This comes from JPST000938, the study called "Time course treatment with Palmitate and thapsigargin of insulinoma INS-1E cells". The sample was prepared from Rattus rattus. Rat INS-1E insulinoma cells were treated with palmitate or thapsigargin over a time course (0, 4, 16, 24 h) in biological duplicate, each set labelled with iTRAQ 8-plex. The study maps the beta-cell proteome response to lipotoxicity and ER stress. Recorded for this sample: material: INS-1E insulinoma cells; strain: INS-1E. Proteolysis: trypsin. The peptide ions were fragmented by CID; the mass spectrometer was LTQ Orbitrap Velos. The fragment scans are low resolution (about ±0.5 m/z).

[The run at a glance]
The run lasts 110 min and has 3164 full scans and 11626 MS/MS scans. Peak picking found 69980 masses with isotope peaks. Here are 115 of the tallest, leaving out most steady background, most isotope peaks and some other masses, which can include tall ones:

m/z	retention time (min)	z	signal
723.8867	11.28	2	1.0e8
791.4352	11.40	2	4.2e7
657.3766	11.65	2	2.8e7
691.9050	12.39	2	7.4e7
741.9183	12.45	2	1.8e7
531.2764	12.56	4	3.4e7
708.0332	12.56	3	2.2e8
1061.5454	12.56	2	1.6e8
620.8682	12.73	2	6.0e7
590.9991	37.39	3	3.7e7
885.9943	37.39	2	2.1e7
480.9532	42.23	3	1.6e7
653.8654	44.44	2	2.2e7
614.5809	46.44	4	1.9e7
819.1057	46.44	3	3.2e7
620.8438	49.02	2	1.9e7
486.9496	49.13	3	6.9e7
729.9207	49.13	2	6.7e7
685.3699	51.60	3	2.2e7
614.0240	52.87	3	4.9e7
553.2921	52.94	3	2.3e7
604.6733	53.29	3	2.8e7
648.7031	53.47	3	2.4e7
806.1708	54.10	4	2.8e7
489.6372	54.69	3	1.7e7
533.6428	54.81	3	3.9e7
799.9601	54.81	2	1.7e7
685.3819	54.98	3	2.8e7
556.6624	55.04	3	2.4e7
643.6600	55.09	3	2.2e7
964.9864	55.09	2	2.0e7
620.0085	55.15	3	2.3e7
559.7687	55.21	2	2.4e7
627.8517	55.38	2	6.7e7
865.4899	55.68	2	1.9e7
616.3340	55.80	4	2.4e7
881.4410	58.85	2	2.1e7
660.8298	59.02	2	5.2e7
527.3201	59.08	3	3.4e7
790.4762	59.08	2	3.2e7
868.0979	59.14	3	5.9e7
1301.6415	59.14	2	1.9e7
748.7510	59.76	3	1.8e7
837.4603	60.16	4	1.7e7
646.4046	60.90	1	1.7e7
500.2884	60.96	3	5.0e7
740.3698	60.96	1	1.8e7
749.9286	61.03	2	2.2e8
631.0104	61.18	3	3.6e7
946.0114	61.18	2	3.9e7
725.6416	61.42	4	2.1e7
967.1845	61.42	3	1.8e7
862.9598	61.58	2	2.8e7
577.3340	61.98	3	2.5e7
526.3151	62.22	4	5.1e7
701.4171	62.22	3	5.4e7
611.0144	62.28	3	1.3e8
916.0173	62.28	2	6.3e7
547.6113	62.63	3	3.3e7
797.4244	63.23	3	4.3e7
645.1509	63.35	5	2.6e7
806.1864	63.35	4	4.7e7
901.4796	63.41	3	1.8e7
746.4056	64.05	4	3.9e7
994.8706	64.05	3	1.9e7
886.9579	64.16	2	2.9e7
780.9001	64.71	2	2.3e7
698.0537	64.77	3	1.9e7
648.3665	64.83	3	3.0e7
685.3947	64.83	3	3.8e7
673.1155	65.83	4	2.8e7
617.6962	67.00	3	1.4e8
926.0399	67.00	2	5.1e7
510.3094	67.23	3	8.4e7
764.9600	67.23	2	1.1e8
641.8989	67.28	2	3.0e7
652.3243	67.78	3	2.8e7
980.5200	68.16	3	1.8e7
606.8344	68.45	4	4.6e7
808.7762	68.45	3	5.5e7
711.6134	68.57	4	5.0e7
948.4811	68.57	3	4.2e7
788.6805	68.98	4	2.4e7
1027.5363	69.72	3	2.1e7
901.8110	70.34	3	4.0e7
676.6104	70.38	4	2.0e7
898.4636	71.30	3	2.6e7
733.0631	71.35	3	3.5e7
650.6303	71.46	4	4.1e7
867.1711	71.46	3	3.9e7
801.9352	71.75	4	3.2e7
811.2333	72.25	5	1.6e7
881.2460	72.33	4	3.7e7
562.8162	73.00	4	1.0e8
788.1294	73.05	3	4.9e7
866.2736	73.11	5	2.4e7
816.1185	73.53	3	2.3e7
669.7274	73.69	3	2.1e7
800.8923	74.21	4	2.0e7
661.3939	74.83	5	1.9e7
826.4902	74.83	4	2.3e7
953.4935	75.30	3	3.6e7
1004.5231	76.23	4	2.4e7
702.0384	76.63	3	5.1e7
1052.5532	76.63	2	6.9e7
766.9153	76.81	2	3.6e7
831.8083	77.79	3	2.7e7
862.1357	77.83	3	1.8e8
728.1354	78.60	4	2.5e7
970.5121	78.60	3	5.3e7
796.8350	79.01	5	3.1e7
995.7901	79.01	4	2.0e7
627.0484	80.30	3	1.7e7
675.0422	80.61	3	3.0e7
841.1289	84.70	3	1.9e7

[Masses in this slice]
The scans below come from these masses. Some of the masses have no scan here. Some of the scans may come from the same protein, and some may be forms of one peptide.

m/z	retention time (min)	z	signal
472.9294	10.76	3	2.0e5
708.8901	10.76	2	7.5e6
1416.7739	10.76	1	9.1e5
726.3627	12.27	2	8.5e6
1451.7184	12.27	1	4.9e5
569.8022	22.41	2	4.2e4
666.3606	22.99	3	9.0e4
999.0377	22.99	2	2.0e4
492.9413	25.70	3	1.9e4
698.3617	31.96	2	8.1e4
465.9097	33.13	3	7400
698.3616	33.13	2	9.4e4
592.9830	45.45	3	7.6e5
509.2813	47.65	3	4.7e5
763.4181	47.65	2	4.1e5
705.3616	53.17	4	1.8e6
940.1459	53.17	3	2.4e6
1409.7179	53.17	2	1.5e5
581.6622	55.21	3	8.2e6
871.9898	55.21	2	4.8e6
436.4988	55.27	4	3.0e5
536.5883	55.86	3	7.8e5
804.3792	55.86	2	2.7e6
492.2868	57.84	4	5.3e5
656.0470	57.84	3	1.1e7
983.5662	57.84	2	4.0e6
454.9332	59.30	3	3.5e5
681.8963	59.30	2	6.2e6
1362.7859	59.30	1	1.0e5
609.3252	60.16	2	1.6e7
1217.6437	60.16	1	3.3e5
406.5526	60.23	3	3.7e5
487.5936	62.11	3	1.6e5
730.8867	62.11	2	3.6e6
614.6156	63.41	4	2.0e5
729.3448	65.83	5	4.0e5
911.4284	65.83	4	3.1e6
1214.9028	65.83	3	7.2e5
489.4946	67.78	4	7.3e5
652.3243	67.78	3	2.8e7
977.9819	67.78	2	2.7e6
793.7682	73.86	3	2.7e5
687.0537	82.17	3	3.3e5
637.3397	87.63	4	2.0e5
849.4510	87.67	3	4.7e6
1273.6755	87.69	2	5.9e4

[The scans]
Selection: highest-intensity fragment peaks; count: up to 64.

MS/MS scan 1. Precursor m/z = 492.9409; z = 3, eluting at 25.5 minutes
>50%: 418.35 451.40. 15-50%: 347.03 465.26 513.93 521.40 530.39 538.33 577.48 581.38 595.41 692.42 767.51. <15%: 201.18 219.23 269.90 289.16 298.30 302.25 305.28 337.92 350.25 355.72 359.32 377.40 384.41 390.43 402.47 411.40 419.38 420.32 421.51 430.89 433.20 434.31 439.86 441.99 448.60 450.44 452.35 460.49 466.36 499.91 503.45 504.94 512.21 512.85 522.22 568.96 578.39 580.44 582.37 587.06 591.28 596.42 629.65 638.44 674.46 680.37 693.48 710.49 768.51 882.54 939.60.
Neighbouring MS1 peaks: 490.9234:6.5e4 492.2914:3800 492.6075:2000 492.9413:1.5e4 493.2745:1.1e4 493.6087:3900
Assignment: [iTRAQ8plex]-IYGEN[Deamidated]GSK[iTRAQ8plex]
Estimated confidence: secure
Other possibilities: none
Source protein: LIM domain 7 (Lmo7, A0ABK0LP56, Rattus norvegicus)
Identified fragments:
b1 418.35
y1 451.40
b2 581.38
b7++ 513.93
b4 767.51
y2-NH3 or y7-H2O++ 521.40
y3 595.41
y2 538.33
y3-H2O 577.48
y4-H2O 692.42
y7++ 530.39
y6-H2O++ 439.86
b3 638.44
b7-H2O++ 504.94
y1 isotope 452.35
b1 isotope 419.38
b5++ 441.99
y4 710.49
b2 isotope 582.37
b4++ 384.41
b5 882.54
y4++ 355.72
y3++ 298.30
b4 isotope 768.51
y3 isotope 596.42
b6 939.60
y4-H2O isotope 693.48
a1 390.43

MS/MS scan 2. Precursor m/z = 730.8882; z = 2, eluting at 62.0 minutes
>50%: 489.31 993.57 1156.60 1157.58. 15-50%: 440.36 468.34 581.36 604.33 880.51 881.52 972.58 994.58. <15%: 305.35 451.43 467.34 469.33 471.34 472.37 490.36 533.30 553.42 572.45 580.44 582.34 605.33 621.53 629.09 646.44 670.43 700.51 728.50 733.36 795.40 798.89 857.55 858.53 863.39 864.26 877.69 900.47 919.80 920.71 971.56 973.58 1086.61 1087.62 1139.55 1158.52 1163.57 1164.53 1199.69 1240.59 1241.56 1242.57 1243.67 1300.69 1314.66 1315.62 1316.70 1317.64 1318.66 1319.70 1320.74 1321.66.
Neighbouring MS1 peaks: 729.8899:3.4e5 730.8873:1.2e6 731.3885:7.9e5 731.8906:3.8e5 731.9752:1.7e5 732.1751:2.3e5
Assignment: [iTRAQ8plex]-YLFEDNLSR
Estimated confidence: secure
Other possibilities: none
Source protein: Matrilin 2 (Matn2, F1LXS3, Rattus norvegicus)
Identified fragments:
y8 993.57
y4 489.31
y7 880.51
b1 468.34
b5 972.58
y8 isotope 994.58
b2 581.36
y5 604.33
a1 440.36
y7 isotope 881.52
b5 isotope 973.58
y4 isotope 490.36
b4 857.55
y4-NH3 472.37
b1 isotope 469.33
a2 553.42
y7-NH3 863.39
a3 700.51
b6 1086.61
b4 isotope 858.53
b2 isotope 582.34
y5 isotope 605.33
b7 1199.69
y4-H2O 471.34
y6 733.36
b3 728.50
b6 isotope 1087.62

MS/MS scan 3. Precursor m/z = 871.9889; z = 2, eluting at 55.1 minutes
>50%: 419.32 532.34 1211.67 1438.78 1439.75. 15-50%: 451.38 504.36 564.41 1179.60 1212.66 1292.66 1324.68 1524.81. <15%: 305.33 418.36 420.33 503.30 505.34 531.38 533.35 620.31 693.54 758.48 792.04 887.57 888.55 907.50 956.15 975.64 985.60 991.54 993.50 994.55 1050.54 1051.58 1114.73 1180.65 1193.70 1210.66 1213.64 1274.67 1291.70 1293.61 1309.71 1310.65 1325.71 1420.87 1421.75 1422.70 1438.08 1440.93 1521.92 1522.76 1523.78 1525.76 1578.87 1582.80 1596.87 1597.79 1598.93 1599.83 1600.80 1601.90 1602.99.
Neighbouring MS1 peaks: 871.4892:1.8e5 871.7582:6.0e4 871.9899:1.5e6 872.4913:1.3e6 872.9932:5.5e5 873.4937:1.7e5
Assignment: [iTRAQ8plex]-NLPEEYELK[iTRAQ8plex]
Estimated confidence: secure
Other possibilities: none
Source protein: DNA mismatch repair protein (Msh6, D4A0U9, Rattus norvegicus)
Identified fragments:
y7 1211.67
b1 419.32
b2 532.34
y7 isotope 1212.66
a2 504.36
b7 1179.60
y1 451.38
b8 1292.66
y2 564.41
y8 1324.68
b5 887.57
b4 758.48
b6 1050.54
b7 isotope 1180.65
b2 isotope 533.35
y8 isotope 1325.71
b8 isotope 1293.61
y3 693.54
y5 985.60
b5 isotope 888.55
b1 isotope 420.33
b6 isotope 1051.58
y6 1114.73
y7-H2O 1193.70
b8-H2O 1274.67

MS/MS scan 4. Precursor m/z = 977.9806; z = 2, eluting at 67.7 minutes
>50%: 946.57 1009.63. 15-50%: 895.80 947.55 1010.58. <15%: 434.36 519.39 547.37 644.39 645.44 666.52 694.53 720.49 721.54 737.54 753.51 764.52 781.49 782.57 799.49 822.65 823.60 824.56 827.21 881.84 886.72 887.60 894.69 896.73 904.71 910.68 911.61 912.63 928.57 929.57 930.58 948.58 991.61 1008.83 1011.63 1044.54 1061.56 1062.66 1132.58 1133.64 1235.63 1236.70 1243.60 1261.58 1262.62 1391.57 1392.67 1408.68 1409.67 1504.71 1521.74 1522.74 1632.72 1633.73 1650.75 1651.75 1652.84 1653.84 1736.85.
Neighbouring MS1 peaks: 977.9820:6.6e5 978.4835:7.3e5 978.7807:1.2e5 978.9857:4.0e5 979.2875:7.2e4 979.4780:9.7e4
Assignment: [iTRAQ8plex]-ELFEADPERFNHF
Estimated confidence: secure
Other possibilities: none
Source protein: Glucose-6-phosphate isomerase (Gpi, Q6P6V0, Rattus norvegicus)
Identified fragments:
y7 946.57
b6 1009.63
y7 isotope 947.55
b6 isotope 1010.58
b12++ 895.80
y7-NH3 929.57
b1 434.36
b4 823.60
b3 694.53
b5 894.69
y7-NH3 isotope 930.58
y5 720.49
y11 1408.68
y9 1132.58
y10 1261.58
y11 isotope 1409.67
b4 isotope 824.56
b6-H2O 991.61
b8 1235.63
y9 isotope 1133.64
y7-H2O 928.57
y8 1061.56
a3 666.52
y5 isotope 721.54
y10 isotope 1262.62
b8 isotope 1236.70
y8 isotope 1062.66

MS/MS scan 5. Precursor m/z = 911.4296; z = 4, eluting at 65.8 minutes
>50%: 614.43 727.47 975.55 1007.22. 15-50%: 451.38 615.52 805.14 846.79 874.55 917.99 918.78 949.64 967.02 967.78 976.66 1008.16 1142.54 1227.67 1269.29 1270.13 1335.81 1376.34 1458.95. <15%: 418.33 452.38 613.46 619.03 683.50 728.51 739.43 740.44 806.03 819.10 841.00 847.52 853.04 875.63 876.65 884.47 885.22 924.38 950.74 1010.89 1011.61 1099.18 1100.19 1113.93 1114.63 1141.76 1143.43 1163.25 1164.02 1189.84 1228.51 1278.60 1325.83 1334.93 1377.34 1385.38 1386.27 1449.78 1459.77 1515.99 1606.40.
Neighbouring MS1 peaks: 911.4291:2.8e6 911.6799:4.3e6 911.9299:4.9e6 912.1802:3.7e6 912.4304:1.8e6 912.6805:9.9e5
Assignment: [iTRAQ8plex]-LGHM[Oxidation]AC[Carbamidomethyl]M[Oxidation]VENEC[Carbamidomethyl]EDPSQETITFLYK[iTRAQ8plex]
Estimated confidence: secure
Other possibilities: none
Source protein: DNA mismatch repair protein (Msh6, D4A0U9, Rattus norvegicus)
Identified fragments:
y2 614.43
b14++ 1007.22
y5 975.55
y3 727.47
y1 451.38
b19-H2O++ 1269.29
y4 874.55
b21-H2O++ 1376.34
y5 isotope 976.66
y2 isotope 615.52
b13++ 949.64
b11++ 805.14
b18++ 1227.67
b22++ 1458.95
b20++ 1334.93
b21++ 1385.38
y3 isotope 728.51
y4 isotope 875.63
y22++ or y10-H2O 1515.99
b9++ 683.50
b16++ 1099.18
b17++ 1163.25
b8++ 619.03
b22-H2O++ 1449.78
y1 isotope 452.38
b12++ 885.22
b1 418.33
y7 1189.84

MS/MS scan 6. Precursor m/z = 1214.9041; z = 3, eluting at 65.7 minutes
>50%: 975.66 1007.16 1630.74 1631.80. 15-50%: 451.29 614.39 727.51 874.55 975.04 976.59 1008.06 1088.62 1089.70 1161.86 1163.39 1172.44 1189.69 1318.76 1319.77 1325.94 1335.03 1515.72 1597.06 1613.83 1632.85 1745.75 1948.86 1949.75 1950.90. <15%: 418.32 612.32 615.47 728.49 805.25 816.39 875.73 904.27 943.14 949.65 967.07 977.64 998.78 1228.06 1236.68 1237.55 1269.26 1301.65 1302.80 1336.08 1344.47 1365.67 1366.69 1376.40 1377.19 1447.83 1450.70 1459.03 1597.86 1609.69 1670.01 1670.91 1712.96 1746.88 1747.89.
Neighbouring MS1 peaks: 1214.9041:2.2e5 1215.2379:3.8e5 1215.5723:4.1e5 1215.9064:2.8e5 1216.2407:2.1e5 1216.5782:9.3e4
The same neutral mass as scan 5, at another charge and at about the same time. Shared peaks include that scan's b20++, b22++, y1, y2, y3, y4, y5 and y7.
Assignment: [iTRAQ8plex]-LGHM[Oxidation]AC[Carbamidomethyl]M[Oxidation]VENEC[Carbamidomethyl]EDPSQETITFLYK[iTRAQ8plex]
Estimated confidence: secure
Other possibilities: none
Source protein: DNA mismatch repair protein (Msh6, D4A0U9, Rattus norvegicus)
Identified fragments:
y11 1630.74
y5 975.66
y11 isotope 1631.80
b14++ 1007.16
y5 isotope 976.59
y2 614.39
b20++ 1335.03
y7 1189.69
b24++ 1597.06
y4 874.55
y3 727.51
y8 1318.76
y6 1088.62
y8 isotope 1319.77
y1 451.29
y6 isotope 1089.70
b17++ 1163.39
b9 isotope 1366.69
b8 1236.68
b9 1365.67
y8-NH3 1301.65
b8 isotope 1237.55
y8-NH3 isotope 1302.80
b22++ 1459.03
y3 isotope 728.49
b3 612.32
y4 isotope 875.73
b13++ 949.65
b1 418.32
y2 isotope 615.47

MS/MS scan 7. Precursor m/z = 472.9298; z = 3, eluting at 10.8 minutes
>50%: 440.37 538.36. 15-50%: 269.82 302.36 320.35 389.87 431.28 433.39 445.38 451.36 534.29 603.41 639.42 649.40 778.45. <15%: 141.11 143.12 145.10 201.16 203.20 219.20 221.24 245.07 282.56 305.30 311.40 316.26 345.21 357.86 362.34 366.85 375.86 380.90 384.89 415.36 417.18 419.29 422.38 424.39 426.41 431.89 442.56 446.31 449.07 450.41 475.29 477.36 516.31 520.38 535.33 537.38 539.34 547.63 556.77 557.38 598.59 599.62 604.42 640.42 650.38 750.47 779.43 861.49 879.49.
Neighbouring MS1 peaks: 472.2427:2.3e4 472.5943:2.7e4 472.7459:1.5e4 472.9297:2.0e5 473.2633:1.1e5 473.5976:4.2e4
Assignment: [iTRAQ8plex]-GTADETSK[iTRAQ8plex]
Estimated confidence: secure
Other possibilities: none
Source protein: AP-2 complex subunit mu (Ap2m1, P84092, Rattus norvegicus)
Identified fragments:
y2 538.36
b6++ 440.37
b4 649.40
b5 778.45
b3 534.29
y1 451.36
y3 639.42
y3++ 320.35
y2++ 269.82
y1-H2O or y5-H2O++ 433.39
b6-H2O++ 431.28
b2-H2O 445.38
b5++ 389.87
y2 isotope 539.34
b1 362.34
b6 879.49
b4-H2O++ 316.26
b5-H2O++ 380.90
b5 isotope 779.43
b4 isotope 650.38
y5++ 442.56
y3 isotope 640.42
y2-H2O 520.38
b3 isotope 535.33
b2-H2O isotope 446.31
b3-H2O 516.31
b6-H2O 861.49
y4++ 384.89

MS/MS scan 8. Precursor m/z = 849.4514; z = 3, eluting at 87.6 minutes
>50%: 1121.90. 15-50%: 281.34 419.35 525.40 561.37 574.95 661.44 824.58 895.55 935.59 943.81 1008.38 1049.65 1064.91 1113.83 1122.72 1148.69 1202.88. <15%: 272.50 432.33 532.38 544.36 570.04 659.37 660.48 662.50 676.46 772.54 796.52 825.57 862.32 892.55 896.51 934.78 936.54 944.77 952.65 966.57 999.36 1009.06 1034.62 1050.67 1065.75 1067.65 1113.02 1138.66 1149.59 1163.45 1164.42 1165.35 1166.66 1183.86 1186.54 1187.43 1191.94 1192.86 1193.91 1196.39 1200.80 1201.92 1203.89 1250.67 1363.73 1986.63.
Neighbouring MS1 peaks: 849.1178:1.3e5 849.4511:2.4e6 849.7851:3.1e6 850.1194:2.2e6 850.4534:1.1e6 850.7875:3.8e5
Assignment: [iTRAQ8plex]-NLEYAATVLESVYIDETRR
Estimated confidence: secure
Other possibilities: none
Source protein: Dual specificity calcium/calmodulin-dependent 3',5'-cyclic nucleotide phosphodiesterase 1C (Pde1c, Q63421, Rattus norvegicus)
Identified fragments:
y18++ 1064.91
b3 661.44
y16++ 943.81
y4 561.37
b1 419.35
y17++ 1008.38
b7-H2O 1049.65
b4 824.58
b5 895.55
y4++ 281.34
b8-H2O 1148.69
y9++ 570.04
b6 966.57
b7 1067.65
y16-H2O++ 934.78
b2 532.38
y6-NH3 772.54
y5-NH3 659.37
y4-NH3 544.36
b18++ 1186.54
y10-NH3 1250.67
b8 1166.66
b7-H2O isotope 1050.67
b4 isotope 825.57
y8-NH3 1034.62
b3 isotope 662.50
y3 432.33
y9 1138.66
y11-NH3 1363.73
y5 676.46
y7 952.65
a4 796.52
b5 isotope 896.51
y15++ 862.32
y5-NH3 isotope 660.48

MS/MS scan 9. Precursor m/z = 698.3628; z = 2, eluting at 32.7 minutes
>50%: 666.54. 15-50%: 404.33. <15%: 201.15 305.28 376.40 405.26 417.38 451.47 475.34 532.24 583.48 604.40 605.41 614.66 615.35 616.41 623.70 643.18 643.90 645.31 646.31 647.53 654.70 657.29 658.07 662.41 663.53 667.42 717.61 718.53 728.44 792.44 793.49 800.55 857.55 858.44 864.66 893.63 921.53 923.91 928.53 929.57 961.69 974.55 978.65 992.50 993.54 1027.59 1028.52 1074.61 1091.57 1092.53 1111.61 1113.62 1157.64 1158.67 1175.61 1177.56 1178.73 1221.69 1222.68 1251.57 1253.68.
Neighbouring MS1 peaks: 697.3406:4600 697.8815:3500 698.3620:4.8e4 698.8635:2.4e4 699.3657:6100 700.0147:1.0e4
Assignment: [iTRAQ8plex]-VAEIM[Oxidation]QNDR
Estimated confidence: secure
Other possibilities: none
Source protein: Protein phosphatase 1L (Ppm1l, A6J5N2, Rattus norvegicus)
Identified fragments:
b1 or y3 404.33
y8 992.50
b3 604.40
y8 isotope 993.54
b2 475.34
y6 792.44
a1 376.40
b4 717.61
b8 1221.69
y7 921.53
y5-NH3 662.41
b8 isotope 1222.68
b3 isotope 605.41
b4 isotope 718.53
y6 isotope 793.49

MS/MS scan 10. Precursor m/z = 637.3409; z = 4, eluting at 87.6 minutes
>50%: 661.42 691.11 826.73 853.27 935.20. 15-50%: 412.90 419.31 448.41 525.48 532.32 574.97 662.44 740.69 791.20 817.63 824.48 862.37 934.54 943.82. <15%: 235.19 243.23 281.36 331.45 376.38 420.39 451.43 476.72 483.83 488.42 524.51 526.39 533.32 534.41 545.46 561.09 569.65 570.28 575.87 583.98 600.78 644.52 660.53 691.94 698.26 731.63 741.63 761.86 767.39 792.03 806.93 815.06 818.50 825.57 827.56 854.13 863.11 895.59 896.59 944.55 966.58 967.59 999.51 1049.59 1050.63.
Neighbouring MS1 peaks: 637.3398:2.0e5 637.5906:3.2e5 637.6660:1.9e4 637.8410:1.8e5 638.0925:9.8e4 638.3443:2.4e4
Same neutral mass as scan 8, at another charge and at about the same time. Recurring here: scan 8's b2, b3, b4, b5, b6, y4++, y15++ and y16++.
Assignment: [iTRAQ8plex]-NLEYAATVLESVYIDETRR
Estimated confidence: secure
Other possibilities: none
Source protein: Dual specificity calcium/calmodulin-dependent 3',5'-cyclic nucleotide phosphodiesterase 1C (Pde1c, Q63421, Rattus norvegicus)
Identified fragments:
y11++ 691.11
b3 661.42
y14++ 826.73
y13++ 791.20
y16++ 943.82
y14-H2O++ 817.63
y15+++ 574.97
y12++ 740.69
b2 532.32
y15++ 862.37
b1 419.31
b4 824.48
b3 isotope 662.44
y7-H2O or y16-H2O++ 934.54
b5++ 448.41
b4++ 412.90
b3++ or y2 331.45
b7++ 534.41
b5 895.59
b4 isotope 825.57
b2 isotope 533.32
b1 isotope 420.39
b5 isotope 896.59
y4++ 281.36
b6 966.58

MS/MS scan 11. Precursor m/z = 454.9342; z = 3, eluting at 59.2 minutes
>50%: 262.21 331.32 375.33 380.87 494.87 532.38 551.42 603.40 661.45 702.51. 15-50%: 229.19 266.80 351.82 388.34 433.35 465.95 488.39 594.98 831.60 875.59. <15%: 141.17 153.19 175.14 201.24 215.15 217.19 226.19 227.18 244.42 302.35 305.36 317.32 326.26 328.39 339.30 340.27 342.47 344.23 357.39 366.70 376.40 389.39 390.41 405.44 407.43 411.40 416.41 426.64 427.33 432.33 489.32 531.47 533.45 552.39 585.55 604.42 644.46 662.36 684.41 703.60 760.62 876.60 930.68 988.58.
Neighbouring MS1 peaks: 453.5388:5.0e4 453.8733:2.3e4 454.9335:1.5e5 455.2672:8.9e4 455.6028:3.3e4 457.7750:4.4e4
Assignment: [iTRAQ8plex]-QVEVDLLSR
Estimated confidence: secure
Other possibilities: none
Source protein: Ceramide synthase 2 (Cers2, G3V8V4, Rattus norvegicus)
Identified fragments:
y5 603.40
y3 375.33
b3 661.45
y6 702.51
b7++ 551.42
b6++ 494.87
b2 532.38
y2 262.21
b4++ 380.87
y4 488.39
b5 875.59
b1 433.35
b8++ 594.98
y8++ 465.95
y7 831.60
y6++ 351.82
b2++ 266.80
b6 988.58
y5 isotope 604.42
y7++ 416.41
y6 isotope 703.60
b1++ 217.19
b3 isotope 662.36
b5 isotope 876.60
y3 isotope 376.40
y1 175.14
y3-H2O 357.39
y4 isotope 489.32
y8 930.68
y7-H2O++ 407.43
b2 isotope 533.45
y5++ 302.35
b4 760.62
b3-NH3 644.46

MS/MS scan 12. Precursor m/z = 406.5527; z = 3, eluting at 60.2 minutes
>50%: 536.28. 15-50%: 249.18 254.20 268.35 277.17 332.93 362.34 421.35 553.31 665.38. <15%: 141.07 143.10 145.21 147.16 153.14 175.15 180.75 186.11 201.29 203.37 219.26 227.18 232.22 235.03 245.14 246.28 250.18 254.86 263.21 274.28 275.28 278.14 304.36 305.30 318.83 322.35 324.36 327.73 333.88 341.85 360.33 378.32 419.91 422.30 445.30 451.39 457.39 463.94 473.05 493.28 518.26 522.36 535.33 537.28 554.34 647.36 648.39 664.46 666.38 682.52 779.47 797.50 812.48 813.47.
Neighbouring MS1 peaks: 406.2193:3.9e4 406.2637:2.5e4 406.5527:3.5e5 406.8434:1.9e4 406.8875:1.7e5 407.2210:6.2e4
Assignment: [iTRAQ8plex]-TFEDFVR
Estimated confidence: secure
Other possibilities: none
Source protein: Acetyl-CoA carboxylase 1 (Acaca, P11497, Rattus norvegicus)
Identified fragments:
y4 536.28
y5 665.38
b2++ 277.17
y3 421.35
b2 553.31
b3++ 341.85
y4 isotope 537.28
y2 274.28
y1 175.15
b2-H2O 535.33
y5-H2O 647.36
y5 isotope 666.38
a1 378.32
b2 isotope 554.34
y6 812.48
y3 isotope 422.30
b4 797.50
b3 682.52
b3-H2O 664.46
y6 isotope 813.47

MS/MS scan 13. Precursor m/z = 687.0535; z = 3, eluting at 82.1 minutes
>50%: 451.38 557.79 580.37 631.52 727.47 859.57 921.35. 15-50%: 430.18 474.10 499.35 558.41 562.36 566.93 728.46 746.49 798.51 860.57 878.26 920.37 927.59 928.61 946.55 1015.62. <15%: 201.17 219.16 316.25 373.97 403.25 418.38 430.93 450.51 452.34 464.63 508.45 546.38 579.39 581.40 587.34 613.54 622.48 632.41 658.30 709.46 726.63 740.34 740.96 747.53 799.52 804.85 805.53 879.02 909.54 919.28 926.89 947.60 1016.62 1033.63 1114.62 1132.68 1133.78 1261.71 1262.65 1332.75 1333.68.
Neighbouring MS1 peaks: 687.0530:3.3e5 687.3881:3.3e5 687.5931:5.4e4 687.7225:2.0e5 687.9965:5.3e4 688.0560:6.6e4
Assignment: [iTRAQ8plex]-LQEALSSVEAFEK[iTRAQ8plex]
Estimated confidence: secure
Other possibilities: none
Source protein: Trafficking protein particle complex subunit 10 (Trappc10, F1MAQ4, Rattus norvegicus)
Identified fragments:
y3 727.47
y2 580.37
b9++ 631.52
y1 451.38
y7++ or b8-H2O++ 557.79
b5 859.57
y5 927.59
y4 798.51
b4 746.49
b7-H2O 1015.62
b6 946.55
b6++ 474.10
y2-H2O 562.36
b8++ 566.93
b5 isotope 860.57
b7-H2O++ 508.45
y2 isotope 581.40
b7 1033.63
b1 418.38
b11++ 740.34
y4 isotope 799.52
b10 1332.75
b7-H2O isotope 1016.62
b4++ 373.97
b8 1132.68
b2 546.38
y1 isotope 452.34
b9-H2O++ 622.48
b9 1261.71
y5-H2O 909.54
b12++ 804.85
b6 isotope 947.60
b8-H2O 1114.62
b4 isotope 747.53
b10 isotope 1333.68
y3-H2O 709.46
b9 isotope 1262.65
b8 isotope 1133.78

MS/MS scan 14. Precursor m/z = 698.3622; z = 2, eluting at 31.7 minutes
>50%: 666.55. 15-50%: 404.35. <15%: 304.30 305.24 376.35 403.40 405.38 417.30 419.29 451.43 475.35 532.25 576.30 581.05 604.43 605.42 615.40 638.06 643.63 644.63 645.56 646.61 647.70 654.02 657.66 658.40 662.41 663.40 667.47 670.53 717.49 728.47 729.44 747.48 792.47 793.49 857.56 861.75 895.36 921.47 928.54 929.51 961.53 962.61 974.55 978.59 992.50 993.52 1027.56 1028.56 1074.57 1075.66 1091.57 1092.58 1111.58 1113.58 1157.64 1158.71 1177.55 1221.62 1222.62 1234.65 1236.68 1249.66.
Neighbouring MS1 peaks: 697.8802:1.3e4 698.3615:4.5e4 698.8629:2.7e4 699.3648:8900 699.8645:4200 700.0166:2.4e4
The same precursor as scan 9. Recurring here: that scan's b2, b3, b4, b8, y6, y7 and y8.
Assignment: [iTRAQ8plex]-VAEIM[Oxidation]QNDR
Estimated confidence: secure
Other possibilities: none
Source protein: Protein phosphatase 1L (Ppm1l, A6J5N2, Rattus norvegicus)
Identified fragments:
b1 404.35
y8 992.50
b3 604.43
y8 isotope 993.52
b2 475.35
y6 792.47
b8 1221.62
a1 376.35
b4 717.49
y7 921.47
b8 isotope 1222.62
b1 isotope 405.38
b3 isotope 605.42
y6 isotope 793.49

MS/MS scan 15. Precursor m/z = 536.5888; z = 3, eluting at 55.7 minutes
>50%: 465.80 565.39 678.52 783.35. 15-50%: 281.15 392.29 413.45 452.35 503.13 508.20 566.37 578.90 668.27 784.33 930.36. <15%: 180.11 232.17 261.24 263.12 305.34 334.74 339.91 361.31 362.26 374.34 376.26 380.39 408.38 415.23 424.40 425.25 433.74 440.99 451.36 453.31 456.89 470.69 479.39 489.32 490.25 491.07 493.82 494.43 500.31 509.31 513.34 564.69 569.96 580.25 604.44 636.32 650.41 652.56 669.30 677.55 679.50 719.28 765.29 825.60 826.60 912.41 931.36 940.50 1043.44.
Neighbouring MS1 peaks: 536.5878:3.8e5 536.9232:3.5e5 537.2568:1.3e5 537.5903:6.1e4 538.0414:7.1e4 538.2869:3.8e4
Assignment: [iTRAQ8plex]-FILM[Oxidation]DC[Carbamidomethyl]M[Oxidation]EGR
Estimated confidence: secure
Other possibilities: none
Source protein: Ragulator complex protein LAMTOR2 (Lamtor2, A6J687, Rattus norvegicus)
Identified fragments:
b2 565.39
y6 783.35
b3 678.52
y7++ 465.80
b1 452.35
y7 930.36
b4++ 413.45
y5 668.27
y4 508.20
y9++ 578.90
y6 isotope 784.33
b2 isotope 566.37
y6++ 392.29
b4 825.60
b3 isotope 679.50
b3++ 339.91
y3 361.31
y4-H2O 490.25
y7 isotope 931.36
y7-H2O++ 456.89
y2 232.17
y4 isotope 509.31
y6-H2O 765.29
y5++ 334.74
b1 isotope 453.31
y8 1043.44
b5 940.50
y5 isotope 669.30
y3 isotope 362.26
a1 424.40
b4 isotope 826.60
y4-H2O isotope 491.07

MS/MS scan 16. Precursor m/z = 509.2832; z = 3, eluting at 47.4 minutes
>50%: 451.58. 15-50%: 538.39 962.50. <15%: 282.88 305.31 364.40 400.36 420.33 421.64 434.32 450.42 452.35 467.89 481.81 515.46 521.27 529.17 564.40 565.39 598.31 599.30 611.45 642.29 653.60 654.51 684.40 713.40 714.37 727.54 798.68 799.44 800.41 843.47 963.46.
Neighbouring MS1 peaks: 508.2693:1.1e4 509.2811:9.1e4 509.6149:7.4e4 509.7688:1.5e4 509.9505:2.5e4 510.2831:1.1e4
Assignment: [iTRAQ8plex]-ESYDYLK[iTRAQ8plex]
Estimated confidence: secure
Other possibilities: none
Source protein: Vacuolar protein sorting-associated protein 29 (Vps29, B2RZ78, Rattus norvegicus)
Identified fragments:
y1 451.58
b5 962.50
y2 564.40
b4 799.44
b5++ 481.81
b5 isotope 963.46
b1 434.32
b4 isotope 800.41
y2++ 282.88
y3++ 364.40
y2 isotope 565.39
b3 684.40

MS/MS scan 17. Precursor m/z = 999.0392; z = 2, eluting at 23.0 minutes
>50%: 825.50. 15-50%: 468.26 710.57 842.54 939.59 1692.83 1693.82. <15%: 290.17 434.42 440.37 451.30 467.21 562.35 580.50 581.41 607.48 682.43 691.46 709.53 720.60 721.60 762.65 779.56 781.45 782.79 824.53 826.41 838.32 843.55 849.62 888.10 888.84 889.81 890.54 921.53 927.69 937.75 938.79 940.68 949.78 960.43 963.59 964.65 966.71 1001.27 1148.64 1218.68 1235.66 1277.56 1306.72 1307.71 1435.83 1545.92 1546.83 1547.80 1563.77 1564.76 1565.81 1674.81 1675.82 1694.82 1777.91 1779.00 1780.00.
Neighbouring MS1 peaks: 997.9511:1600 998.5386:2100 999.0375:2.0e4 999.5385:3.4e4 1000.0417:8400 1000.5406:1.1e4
Assignment: [iTRAQ8plex]-EQEAQEEELRK[iTRAQ8plex]
Estimated confidence: secure
Other possibilities: none
Source protein: LIM domain 7 (Lmo7, A0ABK0LP56, Rattus norvegicus)
Identified fragments:
y8 1306.72
y3 720.60
b3 691.46
b10 1546.83
y1 451.30
b10 isotope 1547.80
y4 849.62
y10 isotope 1564.76
y10 1563.77
b7 1148.64
b5 890.54
y8 isotope 1307.71
y9 1435.83
b2 562.35
b8 1277.56
y3 isotope 721.60
y2 607.48
y7 1235.66
y10-H2O 1545.92
y7-NH3 1218.68

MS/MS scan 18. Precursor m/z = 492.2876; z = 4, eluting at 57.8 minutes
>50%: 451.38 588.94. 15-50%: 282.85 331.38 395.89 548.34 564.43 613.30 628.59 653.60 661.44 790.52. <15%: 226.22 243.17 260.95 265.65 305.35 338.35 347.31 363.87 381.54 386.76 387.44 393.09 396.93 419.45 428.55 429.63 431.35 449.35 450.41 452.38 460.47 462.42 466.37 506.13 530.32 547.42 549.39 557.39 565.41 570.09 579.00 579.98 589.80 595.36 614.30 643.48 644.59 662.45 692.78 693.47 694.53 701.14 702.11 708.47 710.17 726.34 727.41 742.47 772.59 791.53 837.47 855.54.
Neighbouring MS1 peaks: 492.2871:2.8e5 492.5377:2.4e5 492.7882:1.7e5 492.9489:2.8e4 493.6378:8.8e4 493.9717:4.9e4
Assignment: [iTRAQ8plex]-GSVLEPEGTVEIK[iTRAQ8plex]
Estimated confidence: secure
Other possibilities: none
Source protein: Acetyl-CoA carboxylase 1 (Acaca, P11497, Rattus norvegicus)
Identified fragments:
y8++ 588.94
y1 451.38
b3 548.34
b5++ 395.89
b5 790.52
y9++ 653.60
b4++ 331.38
b4 661.44
b10-H2O++ 628.59
y2++ 282.85
y2 564.43
b11++ 702.11
y10++ 710.17
y1 isotope 452.38
y3 693.47
b3 isotope 549.39
b5 isotope 791.53
b3-H2O 530.32
b2 449.35
b4 isotope 662.45
y2 isotope 565.41
y2-NH3 547.42
y3 isotope 694.53

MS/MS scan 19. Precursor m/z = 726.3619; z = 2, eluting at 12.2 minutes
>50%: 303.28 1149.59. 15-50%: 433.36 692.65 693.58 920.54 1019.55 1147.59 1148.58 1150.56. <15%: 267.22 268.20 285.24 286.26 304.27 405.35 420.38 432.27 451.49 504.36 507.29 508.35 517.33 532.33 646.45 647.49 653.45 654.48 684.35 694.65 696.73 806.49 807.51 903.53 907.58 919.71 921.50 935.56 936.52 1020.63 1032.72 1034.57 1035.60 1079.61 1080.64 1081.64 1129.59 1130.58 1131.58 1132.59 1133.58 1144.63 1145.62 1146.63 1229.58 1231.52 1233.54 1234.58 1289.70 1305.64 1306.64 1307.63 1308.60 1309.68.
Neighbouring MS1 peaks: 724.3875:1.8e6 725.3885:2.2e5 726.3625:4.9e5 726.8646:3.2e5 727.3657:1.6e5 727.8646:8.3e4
Assignment: [iTRAQ8plex]-QVNC[Carbamidomethyl]EVDQR
Estimated confidence: secure
Other possibilities: none
Source protein: Acetyl-CoA carboxylase 1 (Acaca, P11497, Rattus norvegicus)
Identified fragments:
b7 1149.59
y2 303.28
b7 isotope 1150.56
b1 433.36
y8 1019.55
y7 920.54
b5 935.56
b3 or y5 646.45
b7-NH3 1132.59
y2-NH3 286.26
b2 532.33
y8 isotope 1020.63
b6 1034.57
b4 or y6 806.49
y7 isotope 921.50
y4 517.33
y2-H2O 285.24
a2 504.36
b7-NH3 isotope 1133.58
y7-NH3 903.53
b5 isotope 936.52
b6 isotope 1035.60
a1 405.35
a5 907.58

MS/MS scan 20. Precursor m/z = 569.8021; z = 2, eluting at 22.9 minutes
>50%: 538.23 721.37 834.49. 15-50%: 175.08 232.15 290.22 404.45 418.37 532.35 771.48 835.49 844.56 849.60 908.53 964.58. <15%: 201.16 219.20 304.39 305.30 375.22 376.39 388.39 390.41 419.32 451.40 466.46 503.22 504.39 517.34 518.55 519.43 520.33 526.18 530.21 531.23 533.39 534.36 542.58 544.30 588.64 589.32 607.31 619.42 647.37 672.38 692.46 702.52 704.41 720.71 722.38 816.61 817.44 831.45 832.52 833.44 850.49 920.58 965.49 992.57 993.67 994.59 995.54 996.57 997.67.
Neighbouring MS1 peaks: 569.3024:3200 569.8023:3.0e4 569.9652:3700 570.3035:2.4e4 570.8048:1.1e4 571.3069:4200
Assignment: [iTRAQ8plex]-INSTEDR
Estimated confidence: secure
Other possibilities: none
Source protein: Glucose-6-phosphate isomerase (Gpi, Q6P6V0, Rattus norvegicus)
Identified fragments:
y6 721.37
b5 849.60
b6 964.58
b1 418.37
y2 290.22
b2 532.35
y1 175.08
y6 isotope 722.38
y6-NH3 704.41
b6 isotope 965.49
y5 607.31
a1 390.41
b2 isotope 533.39
b5-NH3 832.52
b4-H2O 702.52
y5-H2O 589.32
b5 isotope 850.49
b5-H2O 831.45
y4 520.33
y5++ 304.39
y4-NH3 503.22
b3 619.42
a4 692.46
b5-NH3 isotope 833.44

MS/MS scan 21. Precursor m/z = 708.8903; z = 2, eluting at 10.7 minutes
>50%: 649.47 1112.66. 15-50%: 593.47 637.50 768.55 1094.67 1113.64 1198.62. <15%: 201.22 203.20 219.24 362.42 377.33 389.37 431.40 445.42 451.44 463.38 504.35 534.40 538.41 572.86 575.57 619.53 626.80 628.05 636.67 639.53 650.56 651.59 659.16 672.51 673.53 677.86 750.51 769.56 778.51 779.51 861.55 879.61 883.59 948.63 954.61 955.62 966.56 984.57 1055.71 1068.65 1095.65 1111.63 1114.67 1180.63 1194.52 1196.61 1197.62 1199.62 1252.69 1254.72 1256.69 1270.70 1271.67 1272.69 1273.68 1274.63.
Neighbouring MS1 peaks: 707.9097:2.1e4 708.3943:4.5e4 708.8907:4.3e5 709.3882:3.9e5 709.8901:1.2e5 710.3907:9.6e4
Same neutral mass as scan 7, at another charge and at about the same time. The peaks in common include scan 7's b1, b3, b4, b5, b6, y1, y2 and y3.
Assignment: [iTRAQ8plex]-GTADETSK[iTRAQ8plex]
Estimated confidence: secure
Other possibilities: none
Source protein: AP-2 complex subunit mu (Ap2m1, P84092, Rattus norvegicus)
Identified fragments:
b4 649.47
y4 768.55
b5 778.51
y3 639.53
b4 isotope 650.56
y5 883.59
y6 954.61
y1 451.44
y4-H2O or a5 750.51
y2 538.41
b1 362.42
b3 534.40
b6 879.61
y7 1055.71
y4 isotope 769.56
b2-H2O 445.42
b7-H2O 948.63
b7 966.56
b2 463.38
b6-H2O 861.55
y6 isotope 955.62
b5 isotope 779.51

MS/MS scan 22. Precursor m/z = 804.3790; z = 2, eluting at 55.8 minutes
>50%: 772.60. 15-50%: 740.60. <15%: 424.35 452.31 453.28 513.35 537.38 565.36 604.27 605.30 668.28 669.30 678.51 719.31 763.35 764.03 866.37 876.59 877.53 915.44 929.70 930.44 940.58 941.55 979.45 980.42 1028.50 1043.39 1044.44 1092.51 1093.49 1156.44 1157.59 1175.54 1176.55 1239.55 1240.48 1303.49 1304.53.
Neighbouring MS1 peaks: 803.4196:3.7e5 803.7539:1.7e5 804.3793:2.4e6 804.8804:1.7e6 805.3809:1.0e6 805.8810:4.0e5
The same neutral mass as scan 15, at another charge and at about the same time. Recurring here: scan 15's b1, b2, b3, b5, y5 and y8.
Assignment: [iTRAQ8plex]-FILM[Oxidation]DC[Carbamidomethyl]M[Oxidation]EGR
Estimated confidence: probable
Other possibilities: none
Source protein: Ragulator complex protein LAMTOR2 (Lamtor2, A6J687, Rattus norvegicus)
Identified fragments:
b1 452.31
y5 668.28
b5 940.58
b2 565.36
y9 1156.44
b3 678.51
y8 1043.39
a1 424.35
y9 isotope 1157.59
b5 isotope 941.55
y5 isotope 669.30
y8 isotope 1044.44
b1 isotope 453.28

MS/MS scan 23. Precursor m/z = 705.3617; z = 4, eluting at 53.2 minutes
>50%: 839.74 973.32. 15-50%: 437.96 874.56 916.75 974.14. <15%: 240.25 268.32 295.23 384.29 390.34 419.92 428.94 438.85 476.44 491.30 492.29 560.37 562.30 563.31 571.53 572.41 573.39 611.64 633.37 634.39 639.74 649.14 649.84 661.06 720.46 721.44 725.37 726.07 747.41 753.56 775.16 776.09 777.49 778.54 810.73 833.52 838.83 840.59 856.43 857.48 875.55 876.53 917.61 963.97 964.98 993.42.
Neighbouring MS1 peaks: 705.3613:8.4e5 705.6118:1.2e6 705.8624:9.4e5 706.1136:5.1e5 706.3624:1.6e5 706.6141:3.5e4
Assignment: [iTRAQ8plex]-EVPGADRYQEVEPGIPGSAATSQR
Estimated confidence: secure
Other possibilities: none
Source protein: Splicing regulator ARVCF (Arvcf, B4F7F3, Rattus norvegicus)
Identified fragments:
b15++ 973.32
b12++ 839.74
y9++ 437.96
y9 874.56
b14++ 916.75
y9 isotope 875.55
y12++ 571.53
y5 562.30
b11++ 775.16
y8 777.49
y4 491.30
y6 633.37
y7 720.46
y3 390.34
b9++ 661.06
y5 isotope 563.31
y8 isotope 778.54
y4 isotope 492.29
y7 isotope 721.44

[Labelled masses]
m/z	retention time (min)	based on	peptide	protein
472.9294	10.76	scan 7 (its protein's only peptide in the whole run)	[iTRAQ8plex]-GTADETSK[iTRAQ8plex]	Ap2m1 (rests on one peptide)
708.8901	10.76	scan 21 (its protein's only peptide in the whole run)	[iTRAQ8plex]-GTADETSK[iTRAQ8plex]	Ap2m1 (rests on one peptide)
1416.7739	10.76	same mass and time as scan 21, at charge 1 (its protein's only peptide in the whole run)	[iTRAQ8plex]-GTADETSK[iTRAQ8plex]	Ap2m1 (rests on one peptide)
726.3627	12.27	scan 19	[iTRAQ8plex]-QVNC[Carbamidomethyl]EVDQR	Acaca
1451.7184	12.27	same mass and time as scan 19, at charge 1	[iTRAQ8plex]-QVNC[Carbamidomethyl]EVDQR	Acaca
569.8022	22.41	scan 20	[iTRAQ8plex]-INSTEDR	Gpi
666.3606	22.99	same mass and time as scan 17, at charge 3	[iTRAQ8plex]-EQEAQEEELRK[iTRAQ8plex]	Lmo7
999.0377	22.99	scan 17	[iTRAQ8plex]-EQEAQEEELRK[iTRAQ8plex]	Lmo7
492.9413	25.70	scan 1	[iTRAQ8plex]-IYGEN[Deamidated]GSK[iTRAQ8plex]	Lmo7
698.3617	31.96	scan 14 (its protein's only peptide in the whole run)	[iTRAQ8plex]-VAEIM[Oxidation]QNDR	Ppm1l (rests on one peptide)
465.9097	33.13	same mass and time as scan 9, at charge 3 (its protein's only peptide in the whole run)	[iTRAQ8plex]-VAEIM[Oxidation]QNDR	Ppm1l (rests on one peptide)
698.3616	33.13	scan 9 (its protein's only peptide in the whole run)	[iTRAQ8plex]-VAEIM[Oxidation]QNDR	Ppm1l (rests on one peptide)
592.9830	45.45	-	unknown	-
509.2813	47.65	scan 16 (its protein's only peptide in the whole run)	[iTRAQ8plex]-ESYDYLK[iTRAQ8plex]	Vps29 (rests on one peptide)
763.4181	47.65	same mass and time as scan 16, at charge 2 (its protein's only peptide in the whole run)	[iTRAQ8plex]-ESYDYLK[iTRAQ8plex]	Vps29 (rests on one peptide)
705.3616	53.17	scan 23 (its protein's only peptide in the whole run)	[iTRAQ8plex]-EVPGADRYQEVEPGIPGSAATSQR	Arvcf (rests on one peptide)
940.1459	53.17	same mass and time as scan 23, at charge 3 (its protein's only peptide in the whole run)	[iTRAQ8plex]-EVPGADRYQEVEPGIPGSAATSQR	Arvcf (rests on one peptide)
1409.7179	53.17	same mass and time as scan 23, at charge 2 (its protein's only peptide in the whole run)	[iTRAQ8plex]-EVPGADRYQEVEPGIPGSAATSQR	Arvcf (rests on one peptide)
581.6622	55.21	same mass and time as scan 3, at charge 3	[iTRAQ8plex]-NLPEEYELK[iTRAQ8plex]	Msh6
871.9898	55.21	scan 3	[iTRAQ8plex]-NLPEEYELK[iTRAQ8plex]	Msh6
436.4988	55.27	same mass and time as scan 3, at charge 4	[iTRAQ8plex]-NLPEEYELK[iTRAQ8plex]	Msh6
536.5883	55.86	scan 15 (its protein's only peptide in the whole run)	[iTRAQ8plex]-FILM[Oxidation]DC[Carbamidomethyl]M[Oxidation]EGR	Lamtor2 (rests on one peptide)
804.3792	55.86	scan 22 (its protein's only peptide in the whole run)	[iTRAQ8plex]-FILM[Oxidation]DC[Carbamidomethyl]M[Oxidation]EGR	Lamtor2 (rests on one peptide)
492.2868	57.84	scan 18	[iTRAQ8plex]-GSVLEPEGTVEIK[iTRAQ8plex]	Acaca
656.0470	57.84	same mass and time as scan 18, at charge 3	[iTRAQ8plex]-GSVLEPEGTVEIK[iTRAQ8plex]	Acaca
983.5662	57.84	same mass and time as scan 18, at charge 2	[iTRAQ8plex]-GSVLEPEGTVEIK[iTRAQ8plex]	Acaca
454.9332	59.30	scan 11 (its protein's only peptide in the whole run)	[iTRAQ8plex]-QVEVDLLSR	Cers2 (rests on one peptide)
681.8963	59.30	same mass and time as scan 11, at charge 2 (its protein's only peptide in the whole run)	[iTRAQ8plex]-QVEVDLLSR	Cers2 (rests on one peptide)
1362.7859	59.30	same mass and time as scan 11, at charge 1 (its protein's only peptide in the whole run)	[iTRAQ8plex]-QVEVDLLSR	Cers2 (rests on one peptide)
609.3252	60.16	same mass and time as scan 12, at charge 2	[iTRAQ8plex]-TFEDFVR	Acaca
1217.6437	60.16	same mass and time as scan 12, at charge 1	[iTRAQ8plex]-TFEDFVR	Acaca
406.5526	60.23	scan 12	[iTRAQ8plex]-TFEDFVR	Acaca
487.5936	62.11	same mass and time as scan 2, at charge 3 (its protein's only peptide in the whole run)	[iTRAQ8plex]-YLFEDNLSR	Matn2 (rests on one peptide)
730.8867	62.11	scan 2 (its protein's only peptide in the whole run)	[iTRAQ8plex]-YLFEDNLSR	Matn2 (rests on one peptide)
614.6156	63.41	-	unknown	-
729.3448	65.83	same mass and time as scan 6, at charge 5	[iTRAQ8plex]-LGHM[Oxidation]AC[Carbamidomethyl]M[Oxidation]VENEC[Carbamidomethyl]EDPSQETITFLYK[iTRAQ8plex]	Msh6
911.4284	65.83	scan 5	[iTRAQ8plex]-LGHM[Oxidation]AC[Carbamidomethyl]M[Oxidation]VENEC[Carbamidomethyl]EDPSQETITFLYK[iTRAQ8plex]	Msh6
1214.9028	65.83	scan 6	[iTRAQ8plex]-LGHM[Oxidation]AC[Carbamidomethyl]M[Oxidation]VENEC[Carbamidomethyl]EDPSQETITFLYK[iTRAQ8plex]	Msh6
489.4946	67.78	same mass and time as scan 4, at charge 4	[iTRAQ8plex]-ELFEADPERFNHF	Gpi
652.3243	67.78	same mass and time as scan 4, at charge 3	[iTRAQ8plex]-ELFEADPERFNHF	Gpi
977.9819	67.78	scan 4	[iTRAQ8plex]-ELFEADPERFNHF	Gpi
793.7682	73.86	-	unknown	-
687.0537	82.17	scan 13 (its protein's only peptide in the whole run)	[iTRAQ8plex]-LQEALSSVEAFEK[iTRAQ8plex]	Trappc10 (rests on one peptide)
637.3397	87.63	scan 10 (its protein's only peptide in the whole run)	[iTRAQ8plex]-NLEYAATVLESVYIDETRR	Pde1c (rests on one peptide)
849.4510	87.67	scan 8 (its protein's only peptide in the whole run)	[iTRAQ8plex]-NLEYAATVLESVYIDETRR	Pde1c (rests on one peptide)
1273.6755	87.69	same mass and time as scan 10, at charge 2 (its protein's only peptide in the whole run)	[iTRAQ8plex]-NLEYAATVLESVYIDETRR	Pde1c (rests on one peptide)

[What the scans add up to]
- Scans 1 and 17: 2 peptides of LIM domain 7 (Lmo7, A0ABK0LP56, Rattus norvegicus). These scans cover residues 644-651 and 1379-1389 of its 1729 residues.
- Scans 3, 5 and 6: 2 peptides of DNA mismatch repair protein (Msh6, D4A0U9, Rattus norvegicus). These scans cover residues 1069-1077 and 1345-1369 of its 1441 residues.
- Scans 4 and 20: 2 peptides of Glucose-6-phosphate isomerase (Gpi, Q6P6V0, Rattus norvegicus). These scans cover residues 28-40 and 90-96 of its 558 residues.
- Scans 12, 18 and 19: 3 peptides of Acetyl-CoA carboxylase 1 (Acaca, P11497, Rattus norvegicus). These scans cover residues 1240-1246, 1338-1346 and 2114-2126 of its 2345 residues.